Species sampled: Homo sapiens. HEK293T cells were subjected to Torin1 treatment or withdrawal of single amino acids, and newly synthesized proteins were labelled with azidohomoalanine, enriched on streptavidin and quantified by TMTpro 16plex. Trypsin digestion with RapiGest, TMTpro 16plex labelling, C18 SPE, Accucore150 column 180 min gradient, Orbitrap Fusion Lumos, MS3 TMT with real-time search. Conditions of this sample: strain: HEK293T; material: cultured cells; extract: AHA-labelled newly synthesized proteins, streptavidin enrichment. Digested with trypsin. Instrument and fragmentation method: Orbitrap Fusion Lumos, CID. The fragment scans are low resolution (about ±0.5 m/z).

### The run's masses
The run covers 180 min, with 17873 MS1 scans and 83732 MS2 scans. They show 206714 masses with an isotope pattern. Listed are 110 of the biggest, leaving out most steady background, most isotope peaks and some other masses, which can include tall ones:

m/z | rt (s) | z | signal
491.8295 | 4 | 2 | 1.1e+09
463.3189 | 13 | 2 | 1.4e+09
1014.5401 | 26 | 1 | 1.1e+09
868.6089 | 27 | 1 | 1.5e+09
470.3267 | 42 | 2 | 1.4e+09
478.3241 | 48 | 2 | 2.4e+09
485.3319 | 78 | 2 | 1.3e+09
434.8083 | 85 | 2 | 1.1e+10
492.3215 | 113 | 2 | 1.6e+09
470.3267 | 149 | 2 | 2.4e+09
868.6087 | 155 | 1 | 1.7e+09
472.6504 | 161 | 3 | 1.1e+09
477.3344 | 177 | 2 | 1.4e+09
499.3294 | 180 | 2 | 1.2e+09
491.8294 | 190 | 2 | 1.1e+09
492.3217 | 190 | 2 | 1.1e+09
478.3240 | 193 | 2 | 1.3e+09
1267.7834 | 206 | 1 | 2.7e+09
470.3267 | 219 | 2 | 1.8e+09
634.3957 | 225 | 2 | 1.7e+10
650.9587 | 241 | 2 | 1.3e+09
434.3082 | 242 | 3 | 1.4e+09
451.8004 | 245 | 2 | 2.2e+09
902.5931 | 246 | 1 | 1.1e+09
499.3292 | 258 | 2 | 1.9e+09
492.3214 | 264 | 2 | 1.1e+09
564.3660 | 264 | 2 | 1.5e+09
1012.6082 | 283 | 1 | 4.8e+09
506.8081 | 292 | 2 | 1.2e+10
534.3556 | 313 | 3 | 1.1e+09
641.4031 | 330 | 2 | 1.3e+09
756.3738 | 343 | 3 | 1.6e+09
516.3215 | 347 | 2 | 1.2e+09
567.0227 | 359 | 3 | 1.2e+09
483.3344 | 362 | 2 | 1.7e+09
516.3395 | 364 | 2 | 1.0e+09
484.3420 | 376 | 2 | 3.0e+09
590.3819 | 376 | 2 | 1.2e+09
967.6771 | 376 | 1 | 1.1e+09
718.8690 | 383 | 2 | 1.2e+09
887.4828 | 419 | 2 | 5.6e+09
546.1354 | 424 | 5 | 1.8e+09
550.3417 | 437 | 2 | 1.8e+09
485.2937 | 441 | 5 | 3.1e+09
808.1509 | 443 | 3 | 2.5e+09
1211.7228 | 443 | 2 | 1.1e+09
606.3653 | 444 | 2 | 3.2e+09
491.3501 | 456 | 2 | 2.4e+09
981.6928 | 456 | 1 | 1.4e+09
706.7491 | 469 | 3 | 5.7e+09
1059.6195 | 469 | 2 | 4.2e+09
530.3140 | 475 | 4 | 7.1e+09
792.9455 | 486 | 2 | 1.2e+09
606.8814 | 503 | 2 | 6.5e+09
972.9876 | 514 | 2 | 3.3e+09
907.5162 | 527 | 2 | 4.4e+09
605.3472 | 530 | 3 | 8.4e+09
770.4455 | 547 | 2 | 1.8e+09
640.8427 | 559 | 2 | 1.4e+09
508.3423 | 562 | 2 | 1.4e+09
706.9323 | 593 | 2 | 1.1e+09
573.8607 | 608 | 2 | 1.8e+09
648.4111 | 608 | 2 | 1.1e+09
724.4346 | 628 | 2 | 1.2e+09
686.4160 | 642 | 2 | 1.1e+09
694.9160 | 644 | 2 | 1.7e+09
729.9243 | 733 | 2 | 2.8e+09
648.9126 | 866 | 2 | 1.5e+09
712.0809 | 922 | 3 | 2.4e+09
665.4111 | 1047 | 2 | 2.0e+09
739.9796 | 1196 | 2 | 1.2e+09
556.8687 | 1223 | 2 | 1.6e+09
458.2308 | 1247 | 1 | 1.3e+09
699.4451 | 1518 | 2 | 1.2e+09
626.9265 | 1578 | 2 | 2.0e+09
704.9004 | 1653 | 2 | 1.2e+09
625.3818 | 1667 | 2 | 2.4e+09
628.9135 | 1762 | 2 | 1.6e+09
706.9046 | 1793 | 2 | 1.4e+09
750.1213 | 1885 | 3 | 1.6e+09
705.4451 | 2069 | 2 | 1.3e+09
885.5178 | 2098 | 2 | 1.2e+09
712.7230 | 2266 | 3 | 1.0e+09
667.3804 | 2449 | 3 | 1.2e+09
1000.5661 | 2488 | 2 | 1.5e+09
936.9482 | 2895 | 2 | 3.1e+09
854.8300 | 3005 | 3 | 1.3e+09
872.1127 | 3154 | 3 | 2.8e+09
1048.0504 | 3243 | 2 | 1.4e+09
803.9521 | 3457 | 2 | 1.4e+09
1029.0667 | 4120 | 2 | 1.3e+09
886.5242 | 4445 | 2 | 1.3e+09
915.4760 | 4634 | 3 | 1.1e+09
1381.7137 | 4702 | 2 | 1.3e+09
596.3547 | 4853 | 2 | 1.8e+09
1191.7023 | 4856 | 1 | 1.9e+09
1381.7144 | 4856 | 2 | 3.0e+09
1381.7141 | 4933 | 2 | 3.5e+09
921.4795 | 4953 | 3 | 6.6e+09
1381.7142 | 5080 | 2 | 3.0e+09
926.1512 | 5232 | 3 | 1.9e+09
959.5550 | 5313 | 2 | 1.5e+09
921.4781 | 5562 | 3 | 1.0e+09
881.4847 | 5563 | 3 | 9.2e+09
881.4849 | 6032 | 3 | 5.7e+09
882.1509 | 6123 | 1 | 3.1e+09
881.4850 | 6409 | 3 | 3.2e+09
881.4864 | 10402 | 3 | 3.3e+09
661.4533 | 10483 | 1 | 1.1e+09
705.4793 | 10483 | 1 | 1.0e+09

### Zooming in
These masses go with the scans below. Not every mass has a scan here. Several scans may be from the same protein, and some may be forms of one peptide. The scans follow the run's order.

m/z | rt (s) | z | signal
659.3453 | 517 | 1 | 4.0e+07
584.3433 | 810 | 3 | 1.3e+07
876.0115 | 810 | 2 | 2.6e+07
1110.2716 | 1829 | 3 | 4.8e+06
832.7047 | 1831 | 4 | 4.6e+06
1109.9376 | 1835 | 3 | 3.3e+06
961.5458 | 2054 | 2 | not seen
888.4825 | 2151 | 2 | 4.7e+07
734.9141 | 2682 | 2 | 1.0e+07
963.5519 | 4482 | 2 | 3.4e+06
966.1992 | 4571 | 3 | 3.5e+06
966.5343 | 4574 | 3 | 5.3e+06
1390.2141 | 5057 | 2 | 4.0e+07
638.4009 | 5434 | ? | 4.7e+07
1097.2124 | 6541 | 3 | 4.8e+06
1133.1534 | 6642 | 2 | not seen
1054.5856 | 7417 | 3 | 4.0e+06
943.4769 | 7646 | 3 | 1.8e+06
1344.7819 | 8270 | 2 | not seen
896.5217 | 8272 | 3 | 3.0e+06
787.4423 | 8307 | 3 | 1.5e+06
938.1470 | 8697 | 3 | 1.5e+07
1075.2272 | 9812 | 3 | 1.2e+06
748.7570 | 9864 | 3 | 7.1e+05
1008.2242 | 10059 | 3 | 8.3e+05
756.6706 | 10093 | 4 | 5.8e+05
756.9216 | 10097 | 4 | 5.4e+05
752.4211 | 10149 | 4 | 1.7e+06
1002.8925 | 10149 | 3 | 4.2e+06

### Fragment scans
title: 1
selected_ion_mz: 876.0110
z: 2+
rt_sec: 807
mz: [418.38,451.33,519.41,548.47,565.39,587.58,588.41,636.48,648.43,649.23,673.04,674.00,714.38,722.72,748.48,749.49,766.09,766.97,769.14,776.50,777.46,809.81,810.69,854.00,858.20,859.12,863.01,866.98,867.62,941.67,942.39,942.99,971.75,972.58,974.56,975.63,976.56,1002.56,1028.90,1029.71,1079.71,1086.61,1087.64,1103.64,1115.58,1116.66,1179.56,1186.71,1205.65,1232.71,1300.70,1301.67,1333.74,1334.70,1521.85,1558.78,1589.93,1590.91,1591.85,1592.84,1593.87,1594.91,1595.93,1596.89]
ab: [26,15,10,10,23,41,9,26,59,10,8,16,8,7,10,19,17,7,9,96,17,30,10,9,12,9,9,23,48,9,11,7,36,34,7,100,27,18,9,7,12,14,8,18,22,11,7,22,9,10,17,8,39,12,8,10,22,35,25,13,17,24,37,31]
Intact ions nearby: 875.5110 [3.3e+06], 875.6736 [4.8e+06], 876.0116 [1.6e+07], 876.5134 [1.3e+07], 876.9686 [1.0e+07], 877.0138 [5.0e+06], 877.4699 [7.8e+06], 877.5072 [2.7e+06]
Peak identities: 418.38 -> b1, 451.33 -> y1, 519.41 -> b2, 565.39 -> y2, 636.48 -> y3, 648.43 -> b3, 649.23 -> b3 isotope, 748.48 -> a4, 749.49 -> y4, 776.50 -> b4, 777.46 -> b4 isotope, 866.98 -> precursor-H2O++, 974.56 -> a6, 975.63 -> y6, 976.56 -> y6 isotope, 1002.56 -> b6, 1086.61 -> y7-NH3, 1087.64 -> y7-NH3 isotope, 1103.64 -> y7, 1115.58 -> b7, 1116.66 -> b7 isotope, 1186.71 -> b8, 1232.71 -> y8, 1300.70 -> b9, 1301.67 -> b9 isotope, 1333.74 -> y9, 1334.70 -> y9 isotope
Putative IDs:
1. [TMTpro]-LTEQPELANK[TMTpro]	99%
From: Dihydrofolate reductase (DHFR, P00374)

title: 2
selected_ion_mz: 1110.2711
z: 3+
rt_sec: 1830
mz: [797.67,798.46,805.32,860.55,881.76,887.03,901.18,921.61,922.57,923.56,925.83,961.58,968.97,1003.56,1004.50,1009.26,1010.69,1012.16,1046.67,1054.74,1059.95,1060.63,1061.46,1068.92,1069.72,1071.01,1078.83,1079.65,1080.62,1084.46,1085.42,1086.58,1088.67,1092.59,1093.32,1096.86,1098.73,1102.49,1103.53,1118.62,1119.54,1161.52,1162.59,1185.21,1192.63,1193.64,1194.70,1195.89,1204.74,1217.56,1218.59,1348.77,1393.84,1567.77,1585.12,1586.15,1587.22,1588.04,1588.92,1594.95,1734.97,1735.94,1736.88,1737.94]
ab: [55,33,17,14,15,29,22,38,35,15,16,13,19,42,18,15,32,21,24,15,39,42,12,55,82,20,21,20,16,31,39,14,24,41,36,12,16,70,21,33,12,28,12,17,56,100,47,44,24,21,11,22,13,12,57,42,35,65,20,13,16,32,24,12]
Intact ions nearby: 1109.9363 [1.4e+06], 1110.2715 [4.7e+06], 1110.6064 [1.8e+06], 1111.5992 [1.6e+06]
Peak identities: 797.67 -> b9++, 881.76 -> b11++, 961.58 -> b6, 968.97 -> b13++, 1012.16 -> b14++, 1068.92 -> b15++, 1084.46 -> y18++, 1096.86 -> y10, 1161.52 -> b8, 1162.59 -> b8 isotope, 1193.64 -> y11, 1194.70 -> y11 isotope, 1393.84 -> y13, 1567.77 -> y15, 1735.94 -> y17, 1736.88 -> y17 isotope
Putative IDs:
1. [TMTpro]-NQSPTEAEK[TMTpro]PASSSLPSSPPPQ[Deamidated]LLTR	60%
2. [TMTpro]-NQSPTEAEK[TMTpro]PASSSLPSSPPPQLLTR with an M+1 precursor	5%
3. [TMTpro]-N[Deamidated]QSPTEAEK[TMTpro]PASSSLPSSPPPQLLTR	5%
From: Nuclear pore complex protein Nup88 (NUP88, Q99567), if the peptide is right

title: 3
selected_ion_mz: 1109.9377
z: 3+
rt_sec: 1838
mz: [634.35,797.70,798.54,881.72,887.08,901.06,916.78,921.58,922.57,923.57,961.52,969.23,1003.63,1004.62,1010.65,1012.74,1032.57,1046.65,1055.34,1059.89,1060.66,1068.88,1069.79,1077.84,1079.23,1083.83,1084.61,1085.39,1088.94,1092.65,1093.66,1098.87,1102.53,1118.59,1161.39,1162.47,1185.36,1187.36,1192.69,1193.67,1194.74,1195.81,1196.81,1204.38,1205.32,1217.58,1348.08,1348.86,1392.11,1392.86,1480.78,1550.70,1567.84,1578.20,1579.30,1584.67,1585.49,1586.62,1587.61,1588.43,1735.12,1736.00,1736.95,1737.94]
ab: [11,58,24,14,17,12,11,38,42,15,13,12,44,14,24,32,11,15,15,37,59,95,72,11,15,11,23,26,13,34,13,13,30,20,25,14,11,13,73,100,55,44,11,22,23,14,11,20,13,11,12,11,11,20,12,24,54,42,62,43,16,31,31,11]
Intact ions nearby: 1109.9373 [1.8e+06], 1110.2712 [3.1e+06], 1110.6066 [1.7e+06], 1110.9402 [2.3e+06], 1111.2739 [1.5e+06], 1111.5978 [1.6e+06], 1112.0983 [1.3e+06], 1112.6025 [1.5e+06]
Peak identities: 634.35 -> b3, 797.70 -> b9++, 881.72 -> b11++, 921.58 -> y8, 961.52 -> b6, 1032.57 -> b7, 1068.88 -> b15++, 1084.61 -> y18++, 1192.69 -> y11, 1204.38 -> b18++, 1348.08 -> y23++, 1392.86 -> y13, 1735.12 -> y17
Putative IDs:
1. [TMTpro]-NQSPTEAEK[TMTpro]PASSSLPSSPPPQLLTR	90%
From: Nuclear pore complex protein Nup88 (NUP88, Q99567)

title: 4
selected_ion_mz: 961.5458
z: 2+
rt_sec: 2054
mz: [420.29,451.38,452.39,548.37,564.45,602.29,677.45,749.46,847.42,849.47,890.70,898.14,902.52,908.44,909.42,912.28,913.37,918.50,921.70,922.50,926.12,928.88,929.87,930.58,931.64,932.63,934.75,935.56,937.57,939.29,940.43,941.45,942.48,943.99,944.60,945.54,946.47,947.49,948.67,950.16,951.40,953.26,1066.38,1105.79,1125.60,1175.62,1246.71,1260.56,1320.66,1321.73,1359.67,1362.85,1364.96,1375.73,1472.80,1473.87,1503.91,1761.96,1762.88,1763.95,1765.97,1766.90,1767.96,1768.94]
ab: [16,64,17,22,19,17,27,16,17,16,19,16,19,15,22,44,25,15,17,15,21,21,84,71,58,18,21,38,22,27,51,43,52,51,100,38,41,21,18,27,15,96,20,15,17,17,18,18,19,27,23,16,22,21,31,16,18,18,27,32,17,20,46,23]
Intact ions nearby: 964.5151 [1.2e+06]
Peak identities: 420.29 -> b1, 451.38 -> y1, 452.39 -> y1 isotope, 564.45 -> y2
Putative IDs:
1. [TMTpro]-DVQTYYGQVLK[TMTpro]	50%
2. [TMTpro]-QAPSTEGPRELK[TMTpro] with an M+1 precursor	10%
The evidence is split between these peptides.
From: Arsenite methyltransferase (AS3MT, Q9HBK9), if the peptide is right

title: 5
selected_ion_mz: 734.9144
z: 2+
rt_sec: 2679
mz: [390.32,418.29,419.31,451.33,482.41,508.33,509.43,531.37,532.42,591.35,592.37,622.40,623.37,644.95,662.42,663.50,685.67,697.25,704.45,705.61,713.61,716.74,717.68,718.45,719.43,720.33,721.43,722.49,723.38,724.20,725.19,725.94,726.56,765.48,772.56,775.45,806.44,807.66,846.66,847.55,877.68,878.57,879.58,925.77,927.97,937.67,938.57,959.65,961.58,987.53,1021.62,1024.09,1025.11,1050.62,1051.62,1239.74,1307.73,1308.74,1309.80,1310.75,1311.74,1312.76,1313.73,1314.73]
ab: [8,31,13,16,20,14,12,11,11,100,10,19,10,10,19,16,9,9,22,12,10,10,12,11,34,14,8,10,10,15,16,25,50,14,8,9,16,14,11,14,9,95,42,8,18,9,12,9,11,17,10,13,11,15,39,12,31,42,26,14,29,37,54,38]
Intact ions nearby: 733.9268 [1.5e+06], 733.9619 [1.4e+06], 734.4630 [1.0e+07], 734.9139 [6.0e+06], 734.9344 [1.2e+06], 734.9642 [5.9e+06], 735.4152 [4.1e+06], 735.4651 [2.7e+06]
Peak identities: 419.31 -> b1, 482.41 -> y4, 591.35 -> b3, 592.37 -> b3 isotope, 704.45 -> b4, 705.61 -> b4 isotope, 725.94 -> precursor-H2O++, 765.48 -> y6, 878.57 -> y7, 879.58 -> y7 isotope, 987.53 -> b6, 1050.62 -> y9
Putative IDs:
1. [TMTpro]-NGDLPWPPLR	90%
From: Dihydrofolate reductase (DHFR, P00374)

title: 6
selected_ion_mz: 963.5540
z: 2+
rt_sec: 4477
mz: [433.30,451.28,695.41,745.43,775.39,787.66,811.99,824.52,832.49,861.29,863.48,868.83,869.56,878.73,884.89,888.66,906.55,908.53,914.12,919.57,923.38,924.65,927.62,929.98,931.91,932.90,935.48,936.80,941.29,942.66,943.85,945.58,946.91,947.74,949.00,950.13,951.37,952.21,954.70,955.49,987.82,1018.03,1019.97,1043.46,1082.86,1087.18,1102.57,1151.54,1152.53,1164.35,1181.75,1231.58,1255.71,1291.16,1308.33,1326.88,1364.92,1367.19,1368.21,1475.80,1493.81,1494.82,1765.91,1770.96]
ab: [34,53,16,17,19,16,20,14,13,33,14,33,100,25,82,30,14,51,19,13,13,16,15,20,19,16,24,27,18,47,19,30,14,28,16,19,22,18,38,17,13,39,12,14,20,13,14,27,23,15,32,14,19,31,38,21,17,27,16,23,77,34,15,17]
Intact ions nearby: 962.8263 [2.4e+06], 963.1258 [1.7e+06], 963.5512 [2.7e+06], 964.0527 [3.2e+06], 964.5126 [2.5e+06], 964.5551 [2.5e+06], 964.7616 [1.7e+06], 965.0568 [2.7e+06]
Peak identities: 433.30 -> b1, 451.28 -> y1, 695.41 -> y3, 745.43 -> b4, 824.52 -> y4, 919.57 -> y5-H2O, 954.70 -> precursor-H2O++, 1102.57 -> b7, 1181.75 -> y7, 1231.58 -> b8, 1475.80 -> b10, 1493.81 -> y10, 1494.82 -> y10 isotope
Putative IDs:
1. [TMTpro]-QPTNPFLEMIK[TMTpro]	95%
From: Sister chromatid cohesion protein PDS5 homolog B (PDS5B, Q9NTI5)

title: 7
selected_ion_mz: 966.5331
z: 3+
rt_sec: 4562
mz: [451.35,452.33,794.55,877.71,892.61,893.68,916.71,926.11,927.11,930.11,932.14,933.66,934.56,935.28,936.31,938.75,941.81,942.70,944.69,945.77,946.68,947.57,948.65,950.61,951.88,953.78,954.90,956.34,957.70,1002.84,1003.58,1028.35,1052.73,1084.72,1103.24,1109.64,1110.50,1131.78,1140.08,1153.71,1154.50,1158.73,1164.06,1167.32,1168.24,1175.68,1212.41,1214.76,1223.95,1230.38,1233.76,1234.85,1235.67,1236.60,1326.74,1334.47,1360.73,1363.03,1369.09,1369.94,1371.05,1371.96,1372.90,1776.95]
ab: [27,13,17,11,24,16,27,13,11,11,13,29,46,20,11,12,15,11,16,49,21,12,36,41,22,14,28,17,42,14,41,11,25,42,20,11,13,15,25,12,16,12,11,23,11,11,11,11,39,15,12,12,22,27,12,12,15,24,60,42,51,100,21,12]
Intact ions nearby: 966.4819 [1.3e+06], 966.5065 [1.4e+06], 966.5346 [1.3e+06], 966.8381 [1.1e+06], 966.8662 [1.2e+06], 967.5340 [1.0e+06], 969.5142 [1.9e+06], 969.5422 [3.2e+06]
Peak identities: 451.35 -> y1, 794.55 -> b4, 892.61 -> y6, 893.68 -> y6 isotope, 945.77 -> b14++, 1002.84 -> b15++, 1103.24 -> b17++, 1109.64 -> y18++, 1131.78 -> b18++, 1153.71 -> b7, 1167.32 -> b19++, 1223.95 -> b20++, 1233.76 -> y9
Putative IDs:
1. [TMTpro]-FLNDTEELAVARPEDTVGALK[TMTpro] with an M+1 precursor	90%
From: Transmembrane and ubiquitin-like domain-containing protein 2 (TMUB2, Q71RG4)

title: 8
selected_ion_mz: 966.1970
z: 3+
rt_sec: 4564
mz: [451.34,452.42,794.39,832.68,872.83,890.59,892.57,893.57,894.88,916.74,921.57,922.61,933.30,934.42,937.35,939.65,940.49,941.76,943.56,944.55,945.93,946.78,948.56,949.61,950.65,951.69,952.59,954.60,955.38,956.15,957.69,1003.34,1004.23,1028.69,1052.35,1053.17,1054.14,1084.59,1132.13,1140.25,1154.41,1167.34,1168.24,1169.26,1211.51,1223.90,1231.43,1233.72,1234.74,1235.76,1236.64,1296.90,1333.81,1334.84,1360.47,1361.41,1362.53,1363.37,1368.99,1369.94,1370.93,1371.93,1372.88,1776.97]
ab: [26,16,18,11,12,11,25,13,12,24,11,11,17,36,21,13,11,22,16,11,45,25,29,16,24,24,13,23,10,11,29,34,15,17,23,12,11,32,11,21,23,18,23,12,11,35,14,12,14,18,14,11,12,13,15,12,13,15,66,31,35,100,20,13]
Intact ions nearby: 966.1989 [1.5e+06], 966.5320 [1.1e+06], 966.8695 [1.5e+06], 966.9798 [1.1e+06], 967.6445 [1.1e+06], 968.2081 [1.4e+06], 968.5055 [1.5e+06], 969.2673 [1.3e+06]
Peak identities: 451.34 -> y1, 794.39 -> b4, 832.68 -> b12++, 872.83 -> y14++, 892.57 -> y6, 893.57 -> y6 isotope, 937.35 -> y15++, 945.93 -> b14++, 1003.34 -> b15++, 1052.35 -> y17++, 1167.34 -> b19++, 1223.90 -> b20++, 1233.72 -> y9
Putative IDs:
1. [TMTpro]-FLNDTEELAVARPEDTVGALK[TMTpro]	98%
From: Transmembrane and ubiquitin-like domain-containing protein 2 (TMUB2, Q71RG4)

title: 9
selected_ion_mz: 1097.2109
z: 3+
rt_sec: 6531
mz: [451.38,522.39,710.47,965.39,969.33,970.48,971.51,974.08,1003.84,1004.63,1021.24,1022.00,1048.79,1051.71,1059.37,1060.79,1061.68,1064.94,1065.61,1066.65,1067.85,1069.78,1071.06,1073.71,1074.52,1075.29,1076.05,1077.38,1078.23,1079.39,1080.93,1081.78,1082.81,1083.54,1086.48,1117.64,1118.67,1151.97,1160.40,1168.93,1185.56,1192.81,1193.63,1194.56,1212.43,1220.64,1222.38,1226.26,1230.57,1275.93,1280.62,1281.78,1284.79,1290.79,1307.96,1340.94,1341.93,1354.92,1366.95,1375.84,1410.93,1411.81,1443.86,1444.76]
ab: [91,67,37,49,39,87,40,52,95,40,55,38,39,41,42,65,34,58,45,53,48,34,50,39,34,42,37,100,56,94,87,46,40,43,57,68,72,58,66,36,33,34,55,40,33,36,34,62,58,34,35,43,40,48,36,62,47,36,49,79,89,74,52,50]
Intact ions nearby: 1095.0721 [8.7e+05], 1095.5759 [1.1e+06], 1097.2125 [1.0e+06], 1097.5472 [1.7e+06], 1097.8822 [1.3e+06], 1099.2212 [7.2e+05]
Peak identities: 451.38 -> y1, 522.39 -> y2, 710.47 -> y4, 970.48 -> y6, 971.51 -> y6 isotope, 1048.79 -> y16++, 1065.61 -> b7, 1086.48 -> b17++, 1117.64 -> y7, 1160.40 -> b18++, 1193.63 -> b8, 1194.56 -> b8 isotope, 1230.57 -> y8, 1280.62 -> b9, 1340.94 -> b21++
Putative IDs:
1. [TMTpro]-AVDFQEAQSYADDNSLLFMETSAK[TMTpro] with an M+1 precursor	50%
2. [TMTpro]-AVDFQEAQSYADDN[Deamidated]SLLFMETSAK[TMTpro]	15%
3. [TMTpro]-AVDFQEAQ[Deamidated]SYADDNSLLFMETSAK[TMTpro]	10%
4. [TMTpro]-AVDFQ[Deamidated]EAQSYADDNSLLFMETSAK[TMTpro]	10%
From: Ras-related protein Rab-5A (RAB5A, P20339)

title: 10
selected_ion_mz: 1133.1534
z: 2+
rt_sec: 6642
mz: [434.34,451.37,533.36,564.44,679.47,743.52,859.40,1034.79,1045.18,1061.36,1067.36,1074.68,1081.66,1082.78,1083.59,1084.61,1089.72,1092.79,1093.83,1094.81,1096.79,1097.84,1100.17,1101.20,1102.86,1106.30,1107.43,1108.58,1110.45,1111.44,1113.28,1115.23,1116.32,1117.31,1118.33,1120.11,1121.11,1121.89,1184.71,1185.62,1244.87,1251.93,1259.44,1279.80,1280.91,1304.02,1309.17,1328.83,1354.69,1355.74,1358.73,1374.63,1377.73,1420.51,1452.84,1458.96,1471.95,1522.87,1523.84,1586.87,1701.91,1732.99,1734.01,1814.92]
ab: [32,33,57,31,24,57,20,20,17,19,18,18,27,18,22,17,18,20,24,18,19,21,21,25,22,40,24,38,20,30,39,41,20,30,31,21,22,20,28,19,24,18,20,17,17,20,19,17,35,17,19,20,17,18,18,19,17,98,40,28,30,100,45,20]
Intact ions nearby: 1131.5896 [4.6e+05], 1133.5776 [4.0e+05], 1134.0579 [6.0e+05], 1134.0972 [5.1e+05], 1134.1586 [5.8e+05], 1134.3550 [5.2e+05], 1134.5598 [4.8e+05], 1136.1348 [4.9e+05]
Peak identities: 434.34 -> b1, 451.37 -> y1, 533.36 -> b2, 564.44 -> y2, 679.47 -> y3, 743.52 -> b4, 1081.66 -> b8, 1082.78 -> b8 isotope, 1184.71 -> y7, 1185.62 -> y7 isotope, 1244.87 -> b9, 1279.80 -> y8-H2O, 1354.69 -> y9, 1355.74 -> y9 isotope, 1358.73 -> b10, 1471.95 -> b11, 1522.87 -> y11, 1523.84 -> y11 isotope, 1586.87 -> b12, 1701.91 -> b13, 1732.99 -> y13, 1734.01 -> y13 isotope, 1814.92 -> b14
Putative IDs:
1. [TMTpro]-EVPLPAGIYNLDDLK[TMTpro]	99%
From: General transcription and DNA repair factor IIH helicase subunit XPD (ERCC2, P18074)

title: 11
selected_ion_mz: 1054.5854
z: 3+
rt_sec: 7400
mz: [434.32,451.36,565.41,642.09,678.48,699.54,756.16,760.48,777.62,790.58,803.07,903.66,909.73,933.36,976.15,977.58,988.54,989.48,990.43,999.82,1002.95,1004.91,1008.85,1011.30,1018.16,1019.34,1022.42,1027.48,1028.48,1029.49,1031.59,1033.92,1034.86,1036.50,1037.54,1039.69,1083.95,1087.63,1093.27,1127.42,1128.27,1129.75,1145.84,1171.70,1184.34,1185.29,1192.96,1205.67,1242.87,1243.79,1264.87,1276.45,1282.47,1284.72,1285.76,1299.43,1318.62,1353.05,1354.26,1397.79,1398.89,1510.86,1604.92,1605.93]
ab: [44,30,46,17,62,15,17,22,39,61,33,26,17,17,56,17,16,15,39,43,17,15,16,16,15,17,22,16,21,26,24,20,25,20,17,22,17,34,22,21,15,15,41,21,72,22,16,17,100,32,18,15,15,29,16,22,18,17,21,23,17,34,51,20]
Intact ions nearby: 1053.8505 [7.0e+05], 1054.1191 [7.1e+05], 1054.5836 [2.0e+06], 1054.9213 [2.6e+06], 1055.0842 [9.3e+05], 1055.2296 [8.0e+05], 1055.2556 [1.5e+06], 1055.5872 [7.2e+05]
Peak identities: 434.32 -> b1, 451.36 -> y1, 565.41 -> y2, 678.48 -> y3, 699.54 -> b10++, 756.16 -> b11++, 760.48 -> b4, 777.62 -> y4, 790.58 -> b12-H2O++, 977.58 -> y6, 1028.48 -> b16++, 1093.27 -> b17++, 1171.70 -> b8, 1184.34 -> b19-H2O++, 1242.87 -> b20++, 1284.72 -> b9, 1285.76 -> b9 isotope, 1299.43 -> b21++, 1397.79 -> b10, 1398.89 -> b10 isotope, 1510.86 -> b11
Putative IDs:
1. [TMTpro]-EPQTPTNVIILSEAEEESLVLNK[TMTpro]	99%
From: Nuclear pore complex protein Nup88 (NUP88, Q99567)

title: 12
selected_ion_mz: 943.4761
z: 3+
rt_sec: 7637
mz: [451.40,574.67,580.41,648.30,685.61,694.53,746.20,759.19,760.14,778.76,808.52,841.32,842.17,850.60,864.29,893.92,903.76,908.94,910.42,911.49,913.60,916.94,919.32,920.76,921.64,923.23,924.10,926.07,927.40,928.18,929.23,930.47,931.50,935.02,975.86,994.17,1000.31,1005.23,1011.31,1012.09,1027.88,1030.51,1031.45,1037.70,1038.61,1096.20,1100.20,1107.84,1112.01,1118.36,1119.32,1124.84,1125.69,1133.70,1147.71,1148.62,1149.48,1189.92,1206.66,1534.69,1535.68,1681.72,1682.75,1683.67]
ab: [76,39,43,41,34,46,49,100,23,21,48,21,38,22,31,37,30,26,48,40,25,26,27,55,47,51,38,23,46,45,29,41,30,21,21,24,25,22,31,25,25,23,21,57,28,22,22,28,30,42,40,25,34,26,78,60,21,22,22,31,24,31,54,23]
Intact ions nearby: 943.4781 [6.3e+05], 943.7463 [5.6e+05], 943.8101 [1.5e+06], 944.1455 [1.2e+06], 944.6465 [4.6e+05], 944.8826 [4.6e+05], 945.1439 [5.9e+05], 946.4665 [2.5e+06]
Peak identities: 451.40 -> y1, 580.41 -> y2, 685.61 -> b9-H2O++, 694.53 -> b9++, 808.52 -> y4 or b4, 841.32 -> b11++, 921.64 -> y5, 1011.31 -> y14++ or b14++, 1147.71 -> y7, 1148.62 -> y7 isotope, 1189.92 -> b17++, 1534.69 -> b10, 1535.68 -> b10 isotope, 1681.72 -> b11
Putative IDs:
1. [TMTpro]-IM[Oxidation]QDFESDTFFPEIDLEK[TMTpro]	90%
From: Dihydrofolate reductase (DHFR, P00374)

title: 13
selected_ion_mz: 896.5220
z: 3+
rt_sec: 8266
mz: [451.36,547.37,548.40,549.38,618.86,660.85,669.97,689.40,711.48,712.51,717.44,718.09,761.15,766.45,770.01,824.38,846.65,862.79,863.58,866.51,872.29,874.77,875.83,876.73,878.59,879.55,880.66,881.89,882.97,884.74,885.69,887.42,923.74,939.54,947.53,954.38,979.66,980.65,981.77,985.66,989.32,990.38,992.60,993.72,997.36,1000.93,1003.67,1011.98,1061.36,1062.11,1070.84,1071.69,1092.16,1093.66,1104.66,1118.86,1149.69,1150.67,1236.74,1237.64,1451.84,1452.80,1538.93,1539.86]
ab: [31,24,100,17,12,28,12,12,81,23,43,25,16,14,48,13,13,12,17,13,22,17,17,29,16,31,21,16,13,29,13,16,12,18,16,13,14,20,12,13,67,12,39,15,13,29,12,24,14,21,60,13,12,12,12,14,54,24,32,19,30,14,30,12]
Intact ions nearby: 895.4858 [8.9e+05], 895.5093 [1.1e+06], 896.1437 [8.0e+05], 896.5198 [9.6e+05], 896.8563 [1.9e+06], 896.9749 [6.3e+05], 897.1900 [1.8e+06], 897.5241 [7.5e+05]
Peak identities: 451.36 -> y1, 548.40 -> y2, 549.38 -> y2 isotope, 669.97 -> b10++, 711.48 -> y3, 712.51 -> y3 isotope, 761.15 -> b12-H2O++, 766.45 -> b4, 770.01 -> b12++, 879.55 -> b5, 880.66 -> b5 isotope, 923.74 -> b15-H2O++, 939.54 -> y5, 989.32 -> b16++, 992.60 -> b6, 993.72 -> b6 isotope, 1070.84 -> b17++, 1093.66 -> b7, 1118.86 -> y18++, 1149.69 -> y7, 1150.67 -> y7 isotope, 1236.74 -> y8, 1451.84 -> b11, 1452.80 -> b11 isotope, 1538.93 -> b12, 1539.86 -> b12 isotope
Putative IDs:
1. [TMTpro]-FQSVIITSGTLSPLDIYPK[TMTpro]	99%
From: General transcription and DNA repair factor IIH helicase subunit XPD (ERCC2, P18074)

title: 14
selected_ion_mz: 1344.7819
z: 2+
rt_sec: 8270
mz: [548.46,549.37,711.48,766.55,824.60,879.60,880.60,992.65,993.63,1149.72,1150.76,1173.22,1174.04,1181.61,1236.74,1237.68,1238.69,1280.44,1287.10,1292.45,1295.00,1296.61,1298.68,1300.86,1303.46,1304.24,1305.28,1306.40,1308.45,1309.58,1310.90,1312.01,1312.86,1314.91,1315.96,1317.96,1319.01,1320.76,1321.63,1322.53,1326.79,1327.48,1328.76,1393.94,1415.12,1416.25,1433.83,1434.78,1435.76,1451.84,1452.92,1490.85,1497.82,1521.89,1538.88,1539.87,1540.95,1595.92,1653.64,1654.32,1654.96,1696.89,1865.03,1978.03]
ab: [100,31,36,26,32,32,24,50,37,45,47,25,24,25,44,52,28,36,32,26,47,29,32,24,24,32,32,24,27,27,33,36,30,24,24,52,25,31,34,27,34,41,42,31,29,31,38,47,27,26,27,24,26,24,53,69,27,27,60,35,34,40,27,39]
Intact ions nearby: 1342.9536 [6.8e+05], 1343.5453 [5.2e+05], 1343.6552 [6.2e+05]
Peak identities: 548.46 -> y2, 549.37 -> y2 isotope, 711.48 -> y3, 766.55 -> b4, 824.60 -> y4, 879.60 -> b5, 880.60 -> b5 isotope, 992.65 -> b6, 993.63 -> b6 isotope, 1149.72 -> y7, 1236.74 -> y8, 1237.68 -> b9, 1238.69 -> b9 isotope, 1320.76 -> b10-H2O, 1433.83 -> b11-H2O or y10-NH3, 1451.84 -> b11, 1452.92 -> b11 isotope, 1490.85 -> y11-NH3, 1521.89 -> b12-NH3, 1538.88 -> b12
Putative IDs:
1. [TMTpro]-FQSVIITSGTLSPLDIYPK[TMTpro] with an M+1 precursor	50%
2. [TMTpro]-FQ[Deamidated]SVIITSGTLSPLDIYPK[TMTpro]	45%
The 1 Da shift has two readings: isotope or deamidation.
From: General transcription and DNA repair factor IIH helicase subunit XPD (ERCC2, P18074)

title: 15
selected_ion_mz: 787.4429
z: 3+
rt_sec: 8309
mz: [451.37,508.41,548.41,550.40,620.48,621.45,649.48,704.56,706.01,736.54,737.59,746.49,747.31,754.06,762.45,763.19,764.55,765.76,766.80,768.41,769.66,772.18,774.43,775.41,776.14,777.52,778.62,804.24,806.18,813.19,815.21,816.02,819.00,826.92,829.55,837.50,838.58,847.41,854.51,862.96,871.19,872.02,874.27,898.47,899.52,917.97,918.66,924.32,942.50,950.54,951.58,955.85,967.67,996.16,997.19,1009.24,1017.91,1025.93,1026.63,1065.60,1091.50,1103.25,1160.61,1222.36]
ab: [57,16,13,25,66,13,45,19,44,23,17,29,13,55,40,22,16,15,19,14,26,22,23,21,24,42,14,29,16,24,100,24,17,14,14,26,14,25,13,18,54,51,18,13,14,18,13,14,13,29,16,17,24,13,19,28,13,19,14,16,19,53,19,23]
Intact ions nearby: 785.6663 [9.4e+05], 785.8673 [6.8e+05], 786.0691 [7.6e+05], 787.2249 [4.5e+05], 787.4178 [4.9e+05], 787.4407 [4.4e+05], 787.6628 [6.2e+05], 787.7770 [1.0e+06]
Peak identities: 620.48 -> b3, 621.45 -> b3 isotope, 649.48 -> b9++, 706.01 -> b10++, 736.54 -> y7, 762.45 -> b11++, 813.19 -> b12++, 837.50 -> y8, 838.58 -> y8 isotope, 871.19 -> y16++, 917.97 -> b14++, 950.54 -> y9, 951.58 -> y9 isotope, 967.67 -> b15++, 1103.25 -> b18++, 1160.61 -> b8
Putative IDs:
1. [TMTpro]-SLDPSNLEHLITPLVTIGH	99%
From: Sister chromatid cohesion protein PDS5 homolog B (PDS5B, Q9NTI5)

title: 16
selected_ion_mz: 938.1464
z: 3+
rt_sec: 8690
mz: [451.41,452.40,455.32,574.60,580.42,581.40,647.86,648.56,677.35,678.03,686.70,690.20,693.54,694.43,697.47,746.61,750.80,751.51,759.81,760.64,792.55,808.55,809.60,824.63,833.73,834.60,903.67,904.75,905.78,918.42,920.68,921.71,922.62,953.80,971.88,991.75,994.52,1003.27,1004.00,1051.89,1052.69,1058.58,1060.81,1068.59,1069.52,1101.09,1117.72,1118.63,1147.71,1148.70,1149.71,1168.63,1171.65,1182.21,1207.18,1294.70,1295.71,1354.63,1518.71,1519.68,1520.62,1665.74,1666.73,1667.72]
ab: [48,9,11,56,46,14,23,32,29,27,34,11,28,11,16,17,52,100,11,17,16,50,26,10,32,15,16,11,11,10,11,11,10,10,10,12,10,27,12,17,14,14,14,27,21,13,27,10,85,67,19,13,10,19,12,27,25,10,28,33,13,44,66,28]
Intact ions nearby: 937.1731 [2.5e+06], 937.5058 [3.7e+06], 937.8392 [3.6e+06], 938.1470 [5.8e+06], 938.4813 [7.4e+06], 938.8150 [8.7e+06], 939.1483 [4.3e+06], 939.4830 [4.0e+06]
Relative to scan 12, this peptide measures about 15.99 Da lighter. Recurring here: scan 12's y1, y2, y5 and y7. Moved by the same mass, divided by the ion's charge: scan 12's b9++ to 686.70, b10 to 1518.71, b11 to 1665.74, b11++ to 833.73.
Peak identities: 451.41 -> y1, 452.40 -> y1 isotope, 574.60 -> y7++, 580.42 -> y2, 581.40 -> y2 isotope, 677.35 -> b3 or b9-H2O++, 686.70 -> b9++, 693.54 -> y3, 694.43 -> y3 isotope, 750.80 -> b10-H2O++, 759.81 -> b10++, 792.55 -> b4, 808.55 -> y4, 809.60 -> y4 isotope, 824.63 -> b11-H2O++, 833.73 -> b11++, 903.67 -> y5-H2O, 904.75 -> y5-H2O isotope, 921.71 -> y5, 1003.27 -> b14++, 1060.81 -> b15++, 1068.59 -> b6 or y15++, 1147.71 -> y7, 1148.70 -> y7 isotope, 1294.70 -> y8, 1295.71 -> y8 isotope, 1354.63 -> b9-NH3, 1518.71 -> b10, 1519.68 -> b10 isotope, 1665.74 -> b11
Putative IDs:
1. [TMTpro]-IMQDFESDTFFPEIDLEK[TMTpro]	99%
From: Dihydrofolate reductase (DHFR, P00374)

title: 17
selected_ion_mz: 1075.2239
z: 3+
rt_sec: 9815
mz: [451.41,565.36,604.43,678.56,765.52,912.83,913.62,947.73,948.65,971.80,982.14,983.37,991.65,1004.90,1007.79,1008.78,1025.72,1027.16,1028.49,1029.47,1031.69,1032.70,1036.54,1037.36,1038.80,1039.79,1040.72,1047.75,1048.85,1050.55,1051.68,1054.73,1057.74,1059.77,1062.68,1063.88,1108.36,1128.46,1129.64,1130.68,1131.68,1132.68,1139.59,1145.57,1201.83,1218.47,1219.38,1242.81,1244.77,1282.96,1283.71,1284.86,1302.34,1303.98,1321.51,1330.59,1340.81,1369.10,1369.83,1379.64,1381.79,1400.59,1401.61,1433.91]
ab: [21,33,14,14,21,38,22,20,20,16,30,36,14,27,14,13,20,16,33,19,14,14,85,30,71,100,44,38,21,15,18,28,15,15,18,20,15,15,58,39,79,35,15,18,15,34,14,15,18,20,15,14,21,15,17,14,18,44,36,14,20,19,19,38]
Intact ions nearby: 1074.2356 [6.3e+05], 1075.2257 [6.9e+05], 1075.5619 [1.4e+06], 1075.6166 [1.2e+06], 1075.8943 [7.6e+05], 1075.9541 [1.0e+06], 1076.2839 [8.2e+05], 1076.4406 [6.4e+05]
Peak identities: 451.41 -> y1, 565.36 -> y2, 678.56 -> y3, 765.52 -> y4, 912.83 -> y14++, 971.80 -> b21++, 1004.90 -> y16++, 1007.79 -> y6, 1028.49 -> b11-H2O, 1029.47 -> b11-H2O isotope, 1139.59 -> y19++, 1145.57 -> b12, 1218.47 -> y21++, 1282.96 -> y22++ or y8, 1369.10 -> y24++, 1400.59 -> b15, 1401.61 -> b15 isotope
Putative IDs:
1. [Acetyl]-ASSAEGDEGTVVALAGVLQSGFQELSLNK[TMTpro]	90%
From: Lysophospholipid acyltransferase 5 (LPCAT3, Q6P1A2)

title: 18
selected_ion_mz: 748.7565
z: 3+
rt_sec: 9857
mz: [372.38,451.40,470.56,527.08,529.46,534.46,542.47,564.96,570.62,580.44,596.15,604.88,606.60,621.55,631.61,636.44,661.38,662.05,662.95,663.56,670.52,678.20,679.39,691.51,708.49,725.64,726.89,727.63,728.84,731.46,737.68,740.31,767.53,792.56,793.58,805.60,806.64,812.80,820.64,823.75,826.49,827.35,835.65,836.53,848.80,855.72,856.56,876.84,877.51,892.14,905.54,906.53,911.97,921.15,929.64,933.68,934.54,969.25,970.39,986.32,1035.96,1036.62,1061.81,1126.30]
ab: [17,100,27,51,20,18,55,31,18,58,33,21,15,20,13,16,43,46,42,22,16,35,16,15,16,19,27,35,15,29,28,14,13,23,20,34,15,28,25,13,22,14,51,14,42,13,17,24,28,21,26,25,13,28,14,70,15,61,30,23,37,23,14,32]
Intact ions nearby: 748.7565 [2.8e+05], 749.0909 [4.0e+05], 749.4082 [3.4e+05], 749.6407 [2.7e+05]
Peak identities: 534.46 -> y4 or b3, 621.55 -> y5, 661.38 -> b10-H2O++ or y6-NH3, 663.56 -> b4, 670.52 -> b10++, 678.20 -> y6, 679.39 -> y6 isotope, 726.89 -> b11++, 792.56 -> y7, 812.80 -> b13++, 826.49 -> b5, 827.35 -> b5 isotope, 905.54 -> y8, 929.64 -> b15++, 986.32 -> b16++, 1035.96 -> b17++
Putative IDs:
1. [TMTpro]-SAAEYLLSSLINGSFLVR	90%
From: Tyrosine-protein kinase ABL2 (ABL2, P42684)

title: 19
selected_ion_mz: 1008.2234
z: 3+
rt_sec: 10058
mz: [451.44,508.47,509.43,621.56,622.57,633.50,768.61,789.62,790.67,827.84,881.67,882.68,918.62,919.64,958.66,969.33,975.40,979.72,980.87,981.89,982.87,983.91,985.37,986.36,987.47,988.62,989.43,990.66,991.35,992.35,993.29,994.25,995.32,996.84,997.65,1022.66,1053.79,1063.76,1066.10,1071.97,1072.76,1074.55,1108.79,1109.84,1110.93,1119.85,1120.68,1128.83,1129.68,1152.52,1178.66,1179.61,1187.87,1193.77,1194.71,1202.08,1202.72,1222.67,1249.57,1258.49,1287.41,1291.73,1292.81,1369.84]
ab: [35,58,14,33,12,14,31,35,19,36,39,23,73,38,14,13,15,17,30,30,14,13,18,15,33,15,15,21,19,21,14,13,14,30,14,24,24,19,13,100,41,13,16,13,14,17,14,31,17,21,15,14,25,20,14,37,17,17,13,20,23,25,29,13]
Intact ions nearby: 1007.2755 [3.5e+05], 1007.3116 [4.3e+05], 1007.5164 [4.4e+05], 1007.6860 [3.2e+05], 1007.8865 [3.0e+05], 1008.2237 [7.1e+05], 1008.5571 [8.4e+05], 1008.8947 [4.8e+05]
Peak identities: 451.44 -> y1, 508.47 -> y2, 509.43 -> y2 isotope, 621.56 -> y3, 622.57 -> y3 isotope, 768.61 -> y4, 789.62 -> b5, 790.67 -> b5 isotope, 827.84 -> b12++, 881.67 -> y5, 882.68 -> y5 isotope, 918.62 -> b6, 919.64 -> b6 isotope, 980.87 -> y6, 1071.97 -> b16++, 1108.79 -> y7, 1109.84 -> y7 isotope, 1178.66 -> b8, 1179.61 -> b8 isotope, 1202.08 -> b18++, 1258.49 -> b19++, 1369.84 -> y9
Putative IDs:
1. [TMTpro]-TAQAIEPYITNFFNQVLM[Oxidation]LGK[TMTpro]	99%
From: Sister chromatid cohesion protein PDS5 homolog B (PDS5B, Q9NTI5)

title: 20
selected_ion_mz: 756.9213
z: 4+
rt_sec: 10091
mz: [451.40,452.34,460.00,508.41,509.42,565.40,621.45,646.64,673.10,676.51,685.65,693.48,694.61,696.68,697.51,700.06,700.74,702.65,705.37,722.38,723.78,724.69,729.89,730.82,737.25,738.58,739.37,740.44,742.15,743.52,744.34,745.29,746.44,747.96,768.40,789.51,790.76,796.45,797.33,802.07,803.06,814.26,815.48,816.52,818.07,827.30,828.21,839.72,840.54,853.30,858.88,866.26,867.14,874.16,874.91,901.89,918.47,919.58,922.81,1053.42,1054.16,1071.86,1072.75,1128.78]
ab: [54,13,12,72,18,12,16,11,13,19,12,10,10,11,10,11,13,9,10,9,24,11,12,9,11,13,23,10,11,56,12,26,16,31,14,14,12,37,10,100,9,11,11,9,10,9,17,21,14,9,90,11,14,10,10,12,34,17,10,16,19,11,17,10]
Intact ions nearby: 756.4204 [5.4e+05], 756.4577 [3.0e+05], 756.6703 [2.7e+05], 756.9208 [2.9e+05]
Peak identities: 451.40 -> y1, 452.34 -> y1 isotope, 508.41 -> y2, 509.42 -> y2 isotope, 621.45 -> y3, 676.51 -> b4, 768.40 -> y4, 789.51 -> b5, 918.47 -> b6, 919.58 -> b6 isotope, 1071.86 -> b16++
Putative IDs:
1. [TMTpro]-TAQAIEPYITNFFNQVLM[Oxidation]LGK[TMTpro] with an M+2 precursor	70%
2. [TMTpro]-TAQAIEPYITNFFN[Deamidated]QVLM[Oxidation]LGK[TMTpro] with an M+1 precursor	10%
3. [TMTpro]-TAQAIEPYITN[Deamidated]FFNQVLM[Oxidation]LGK[TMTpro] with an M+1 precursor	10%
The 1 Da shift has two readings: isotope or deamidation.
From: Sister chromatid cohesion protein PDS5 homolog B (PDS5B, Q9NTI5)

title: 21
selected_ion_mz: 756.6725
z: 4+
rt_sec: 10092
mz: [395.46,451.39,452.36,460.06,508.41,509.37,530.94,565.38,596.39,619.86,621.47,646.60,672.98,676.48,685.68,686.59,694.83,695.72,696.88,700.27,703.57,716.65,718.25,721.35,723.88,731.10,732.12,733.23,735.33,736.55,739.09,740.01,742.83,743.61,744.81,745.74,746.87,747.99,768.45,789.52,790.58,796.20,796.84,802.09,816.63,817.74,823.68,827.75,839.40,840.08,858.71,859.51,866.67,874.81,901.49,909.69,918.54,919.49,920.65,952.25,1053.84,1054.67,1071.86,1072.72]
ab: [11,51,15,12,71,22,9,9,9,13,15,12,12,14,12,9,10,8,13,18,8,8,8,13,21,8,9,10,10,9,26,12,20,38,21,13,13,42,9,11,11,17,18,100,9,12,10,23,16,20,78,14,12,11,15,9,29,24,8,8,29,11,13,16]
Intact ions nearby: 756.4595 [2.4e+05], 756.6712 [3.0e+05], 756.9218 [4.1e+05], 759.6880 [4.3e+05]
Peak identities: 451.39 -> y1, 452.36 -> y1 isotope, 508.41 -> y2, 509.37 -> y2 isotope, 621.47 -> y3, 676.48 -> b4, 768.45 -> y4, 789.52 -> b5, 827.75 -> b12++, 866.67 -> y12++, 918.54 -> b6, 1071.86 -> b16++
Putative IDs:
1. [TMTpro]-TAQAIEPYITNFFNQVLM[Oxidation]LGK[TMTpro] with an M+1 precursor	65%
2. [TMTpro]-TAQAIEPYITN[Deamidated]FFNQVLM[Oxidation]LGK[TMTpro]	20%
3. [TMTpro]-TAQAIEPYITNFFN[Deamidated]QVLM[Oxidation]LGK[TMTpro]	5%
The 1 Da shift has two readings: isotope or deamidation.
From: Sister chromatid cohesion protein PDS5 homolog B (PDS5B, Q9NTI5)

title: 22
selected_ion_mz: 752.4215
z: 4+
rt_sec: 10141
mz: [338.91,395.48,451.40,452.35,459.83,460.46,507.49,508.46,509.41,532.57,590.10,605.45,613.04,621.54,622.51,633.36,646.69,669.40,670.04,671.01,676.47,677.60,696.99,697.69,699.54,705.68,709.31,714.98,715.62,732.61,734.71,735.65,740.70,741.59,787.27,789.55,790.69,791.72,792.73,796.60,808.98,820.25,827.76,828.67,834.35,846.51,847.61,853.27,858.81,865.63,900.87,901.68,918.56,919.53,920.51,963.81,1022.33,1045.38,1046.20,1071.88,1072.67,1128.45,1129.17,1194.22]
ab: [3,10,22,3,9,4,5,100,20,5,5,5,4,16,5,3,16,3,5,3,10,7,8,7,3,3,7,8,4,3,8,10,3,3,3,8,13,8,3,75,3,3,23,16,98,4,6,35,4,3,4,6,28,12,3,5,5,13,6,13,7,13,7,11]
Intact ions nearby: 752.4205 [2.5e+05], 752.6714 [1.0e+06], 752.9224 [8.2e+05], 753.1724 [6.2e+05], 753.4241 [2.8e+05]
Relative to scan 19, this peptide measures about 15.99 Da lighter. The peaks in common include scan 19's b5, b6, b12++, b16++, y1, y2 and y3. Shifted by that mass: that scan's y5 to 865.63.
Peak identities: 395.48 -> b5++, 451.40 -> y1, 452.35 -> y1 isotope, 459.83 -> b6++, 508.46 -> y2, 509.41 -> y2 isotope, 605.45 -> b3, 621.54 -> y3, 622.51 -> y3 isotope, 676.47 -> b4, 696.99 -> b10++, 789.55 -> b5, 827.76 -> b12++, 847.61 -> y5-H2O, 865.63 -> y5, 918.56 -> b6, 919.53 -> b6 isotope, 1045.38 -> y15++, 1071.88 -> b16++, 1128.45 -> b17++
Putative IDs:
1. [TMTpro]-TAQAIEPYITNFFNQVLMLGK[TMTpro]	99%
From: Sister chromatid cohesion protein PDS5 homolog B (PDS5B, Q9NTI5)

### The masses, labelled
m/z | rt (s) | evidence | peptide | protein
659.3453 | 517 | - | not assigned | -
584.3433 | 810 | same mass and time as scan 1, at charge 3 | [TMTpro]-LTEQPELANK[TMTpro] | DHFR
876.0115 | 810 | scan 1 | [TMTpro]-LTEQPELANK[TMTpro] | DHFR
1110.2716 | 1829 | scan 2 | [TMTpro]-NQSPTEAEK[TMTpro]PASSSLPSSPPPQ[Deamidated]LLTR (uncertain) | NUP88, if the peptide is right
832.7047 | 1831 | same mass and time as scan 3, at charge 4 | [TMTpro]-NQSPTEAEK[TMTpro]PASSSLPSSPPPQLLTR | NUP88
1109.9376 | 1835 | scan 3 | [TMTpro]-NQSPTEAEK[TMTpro]PASSSLPSSPPPQLLTR | NUP88
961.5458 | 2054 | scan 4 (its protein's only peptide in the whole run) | [TMTpro]-DVQTYYGQVLK[TMTpro] (uncertain) | AS3MT, if the peptide is right (rests on one peptide)
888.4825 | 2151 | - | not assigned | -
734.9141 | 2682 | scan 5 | [TMTpro]-NGDLPWPPLR | DHFR
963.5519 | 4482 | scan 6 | [TMTpro]-QPTNPFLEMIK[TMTpro] | PDS5B
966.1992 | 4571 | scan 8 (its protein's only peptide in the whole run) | [TMTpro]-FLNDTEELAVARPEDTVGALK[TMTpro] | TMUB2 (rests on one peptide)
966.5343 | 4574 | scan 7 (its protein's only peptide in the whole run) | [TMTpro]-FLNDTEELAVARPEDTVGALK[TMTpro] with an M+1 precursor | TMUB2 (rests on one peptide)
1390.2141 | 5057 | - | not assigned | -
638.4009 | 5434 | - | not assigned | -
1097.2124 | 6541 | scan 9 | [TMTpro]-AVDFQEAQSYADDNSLLFMETSAK[TMTpro] with an M+1 precursor (modification uncertain) | RAB5A
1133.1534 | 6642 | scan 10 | [TMTpro]-EVPLPAGIYNLDDLK[TMTpro] | ERCC2
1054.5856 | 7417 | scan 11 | [TMTpro]-EPQTPTNVIILSEAEEESLVLNK[TMTpro] | NUP88
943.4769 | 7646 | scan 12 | [TMTpro]-IM[Oxidation]QDFESDTFFPEIDLEK[TMTpro] | DHFR
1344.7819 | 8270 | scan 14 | [TMTpro]-FQSVIITSGTLSPLDIYPK[TMTpro] with an M+1 precursor (uncertain) | ERCC2
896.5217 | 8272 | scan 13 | [TMTpro]-FQSVIITSGTLSPLDIYPK[TMTpro] | ERCC2
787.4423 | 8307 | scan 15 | [TMTpro]-SLDPSNLEHLITPLVTIGH | PDS5B
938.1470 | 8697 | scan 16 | [TMTpro]-IMQDFESDTFFPEIDLEK[TMTpro] | DHFR
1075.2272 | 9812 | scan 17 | [Acetyl]-ASSAEGDEGTVVALAGVLQSGFQELSLNK[TMTpro] | LPCAT3
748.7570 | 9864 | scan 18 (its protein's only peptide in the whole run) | [TMTpro]-SAAEYLLSSLINGSFLVR | ABL2 (rests on one peptide)
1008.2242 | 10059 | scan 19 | [TMTpro]-TAQAIEPYITNFFNQVLM[Oxidation]LGK[TMTpro] | PDS5B
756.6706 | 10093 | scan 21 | [TMTpro]-TAQAIEPYITNFFNQVLM[Oxidation]LGK[TMTpro] with an M+1 precursor (uncertain) | PDS5B
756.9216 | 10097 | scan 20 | [TMTpro]-TAQAIEPYITNFFNQVLM[Oxidation]LGK[TMTpro] with an M+2 precursor (uncertain) | PDS5B
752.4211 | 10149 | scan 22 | [TMTpro]-TAQAIEPYITNFFNQVLMLGK[TMTpro] | PDS5B
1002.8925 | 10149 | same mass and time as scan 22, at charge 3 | [TMTpro]-TAQAIEPYITNFFNQVLMLGK[TMTpro] | PDS5B

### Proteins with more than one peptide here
- Scans 1, 5, 12 and 16: 3 peptides of Dihydrofolate reductase (DHFR, P00374). These scans cover residues 20-29, 100-109 and 139-156 of its 187 residues.
- Scans 3 and 11: 2 peptides of Nuclear pore complex protein Nup88 (NUP88, Q99567). These scans cover residues 33-58 and 204-226 of its 741 residues. Scan 2 may belong here too.
- Scans 6, 15, 19, 20, 21 and 22: 3 peptides of Sister chromatid cohesion protein PDS5 homolog B (PDS5B, Q9NTI5). These scans cover residues 225-245, 592-602 and 754-772 of its 1447 residues.
- Scans 10, 13 and 14: 2 peptides of General transcription and DNA repair factor IIH helicase subunit XPD (ERCC2, P18074). These scans cover residues 167-181 and 451-469 of its 760 residues.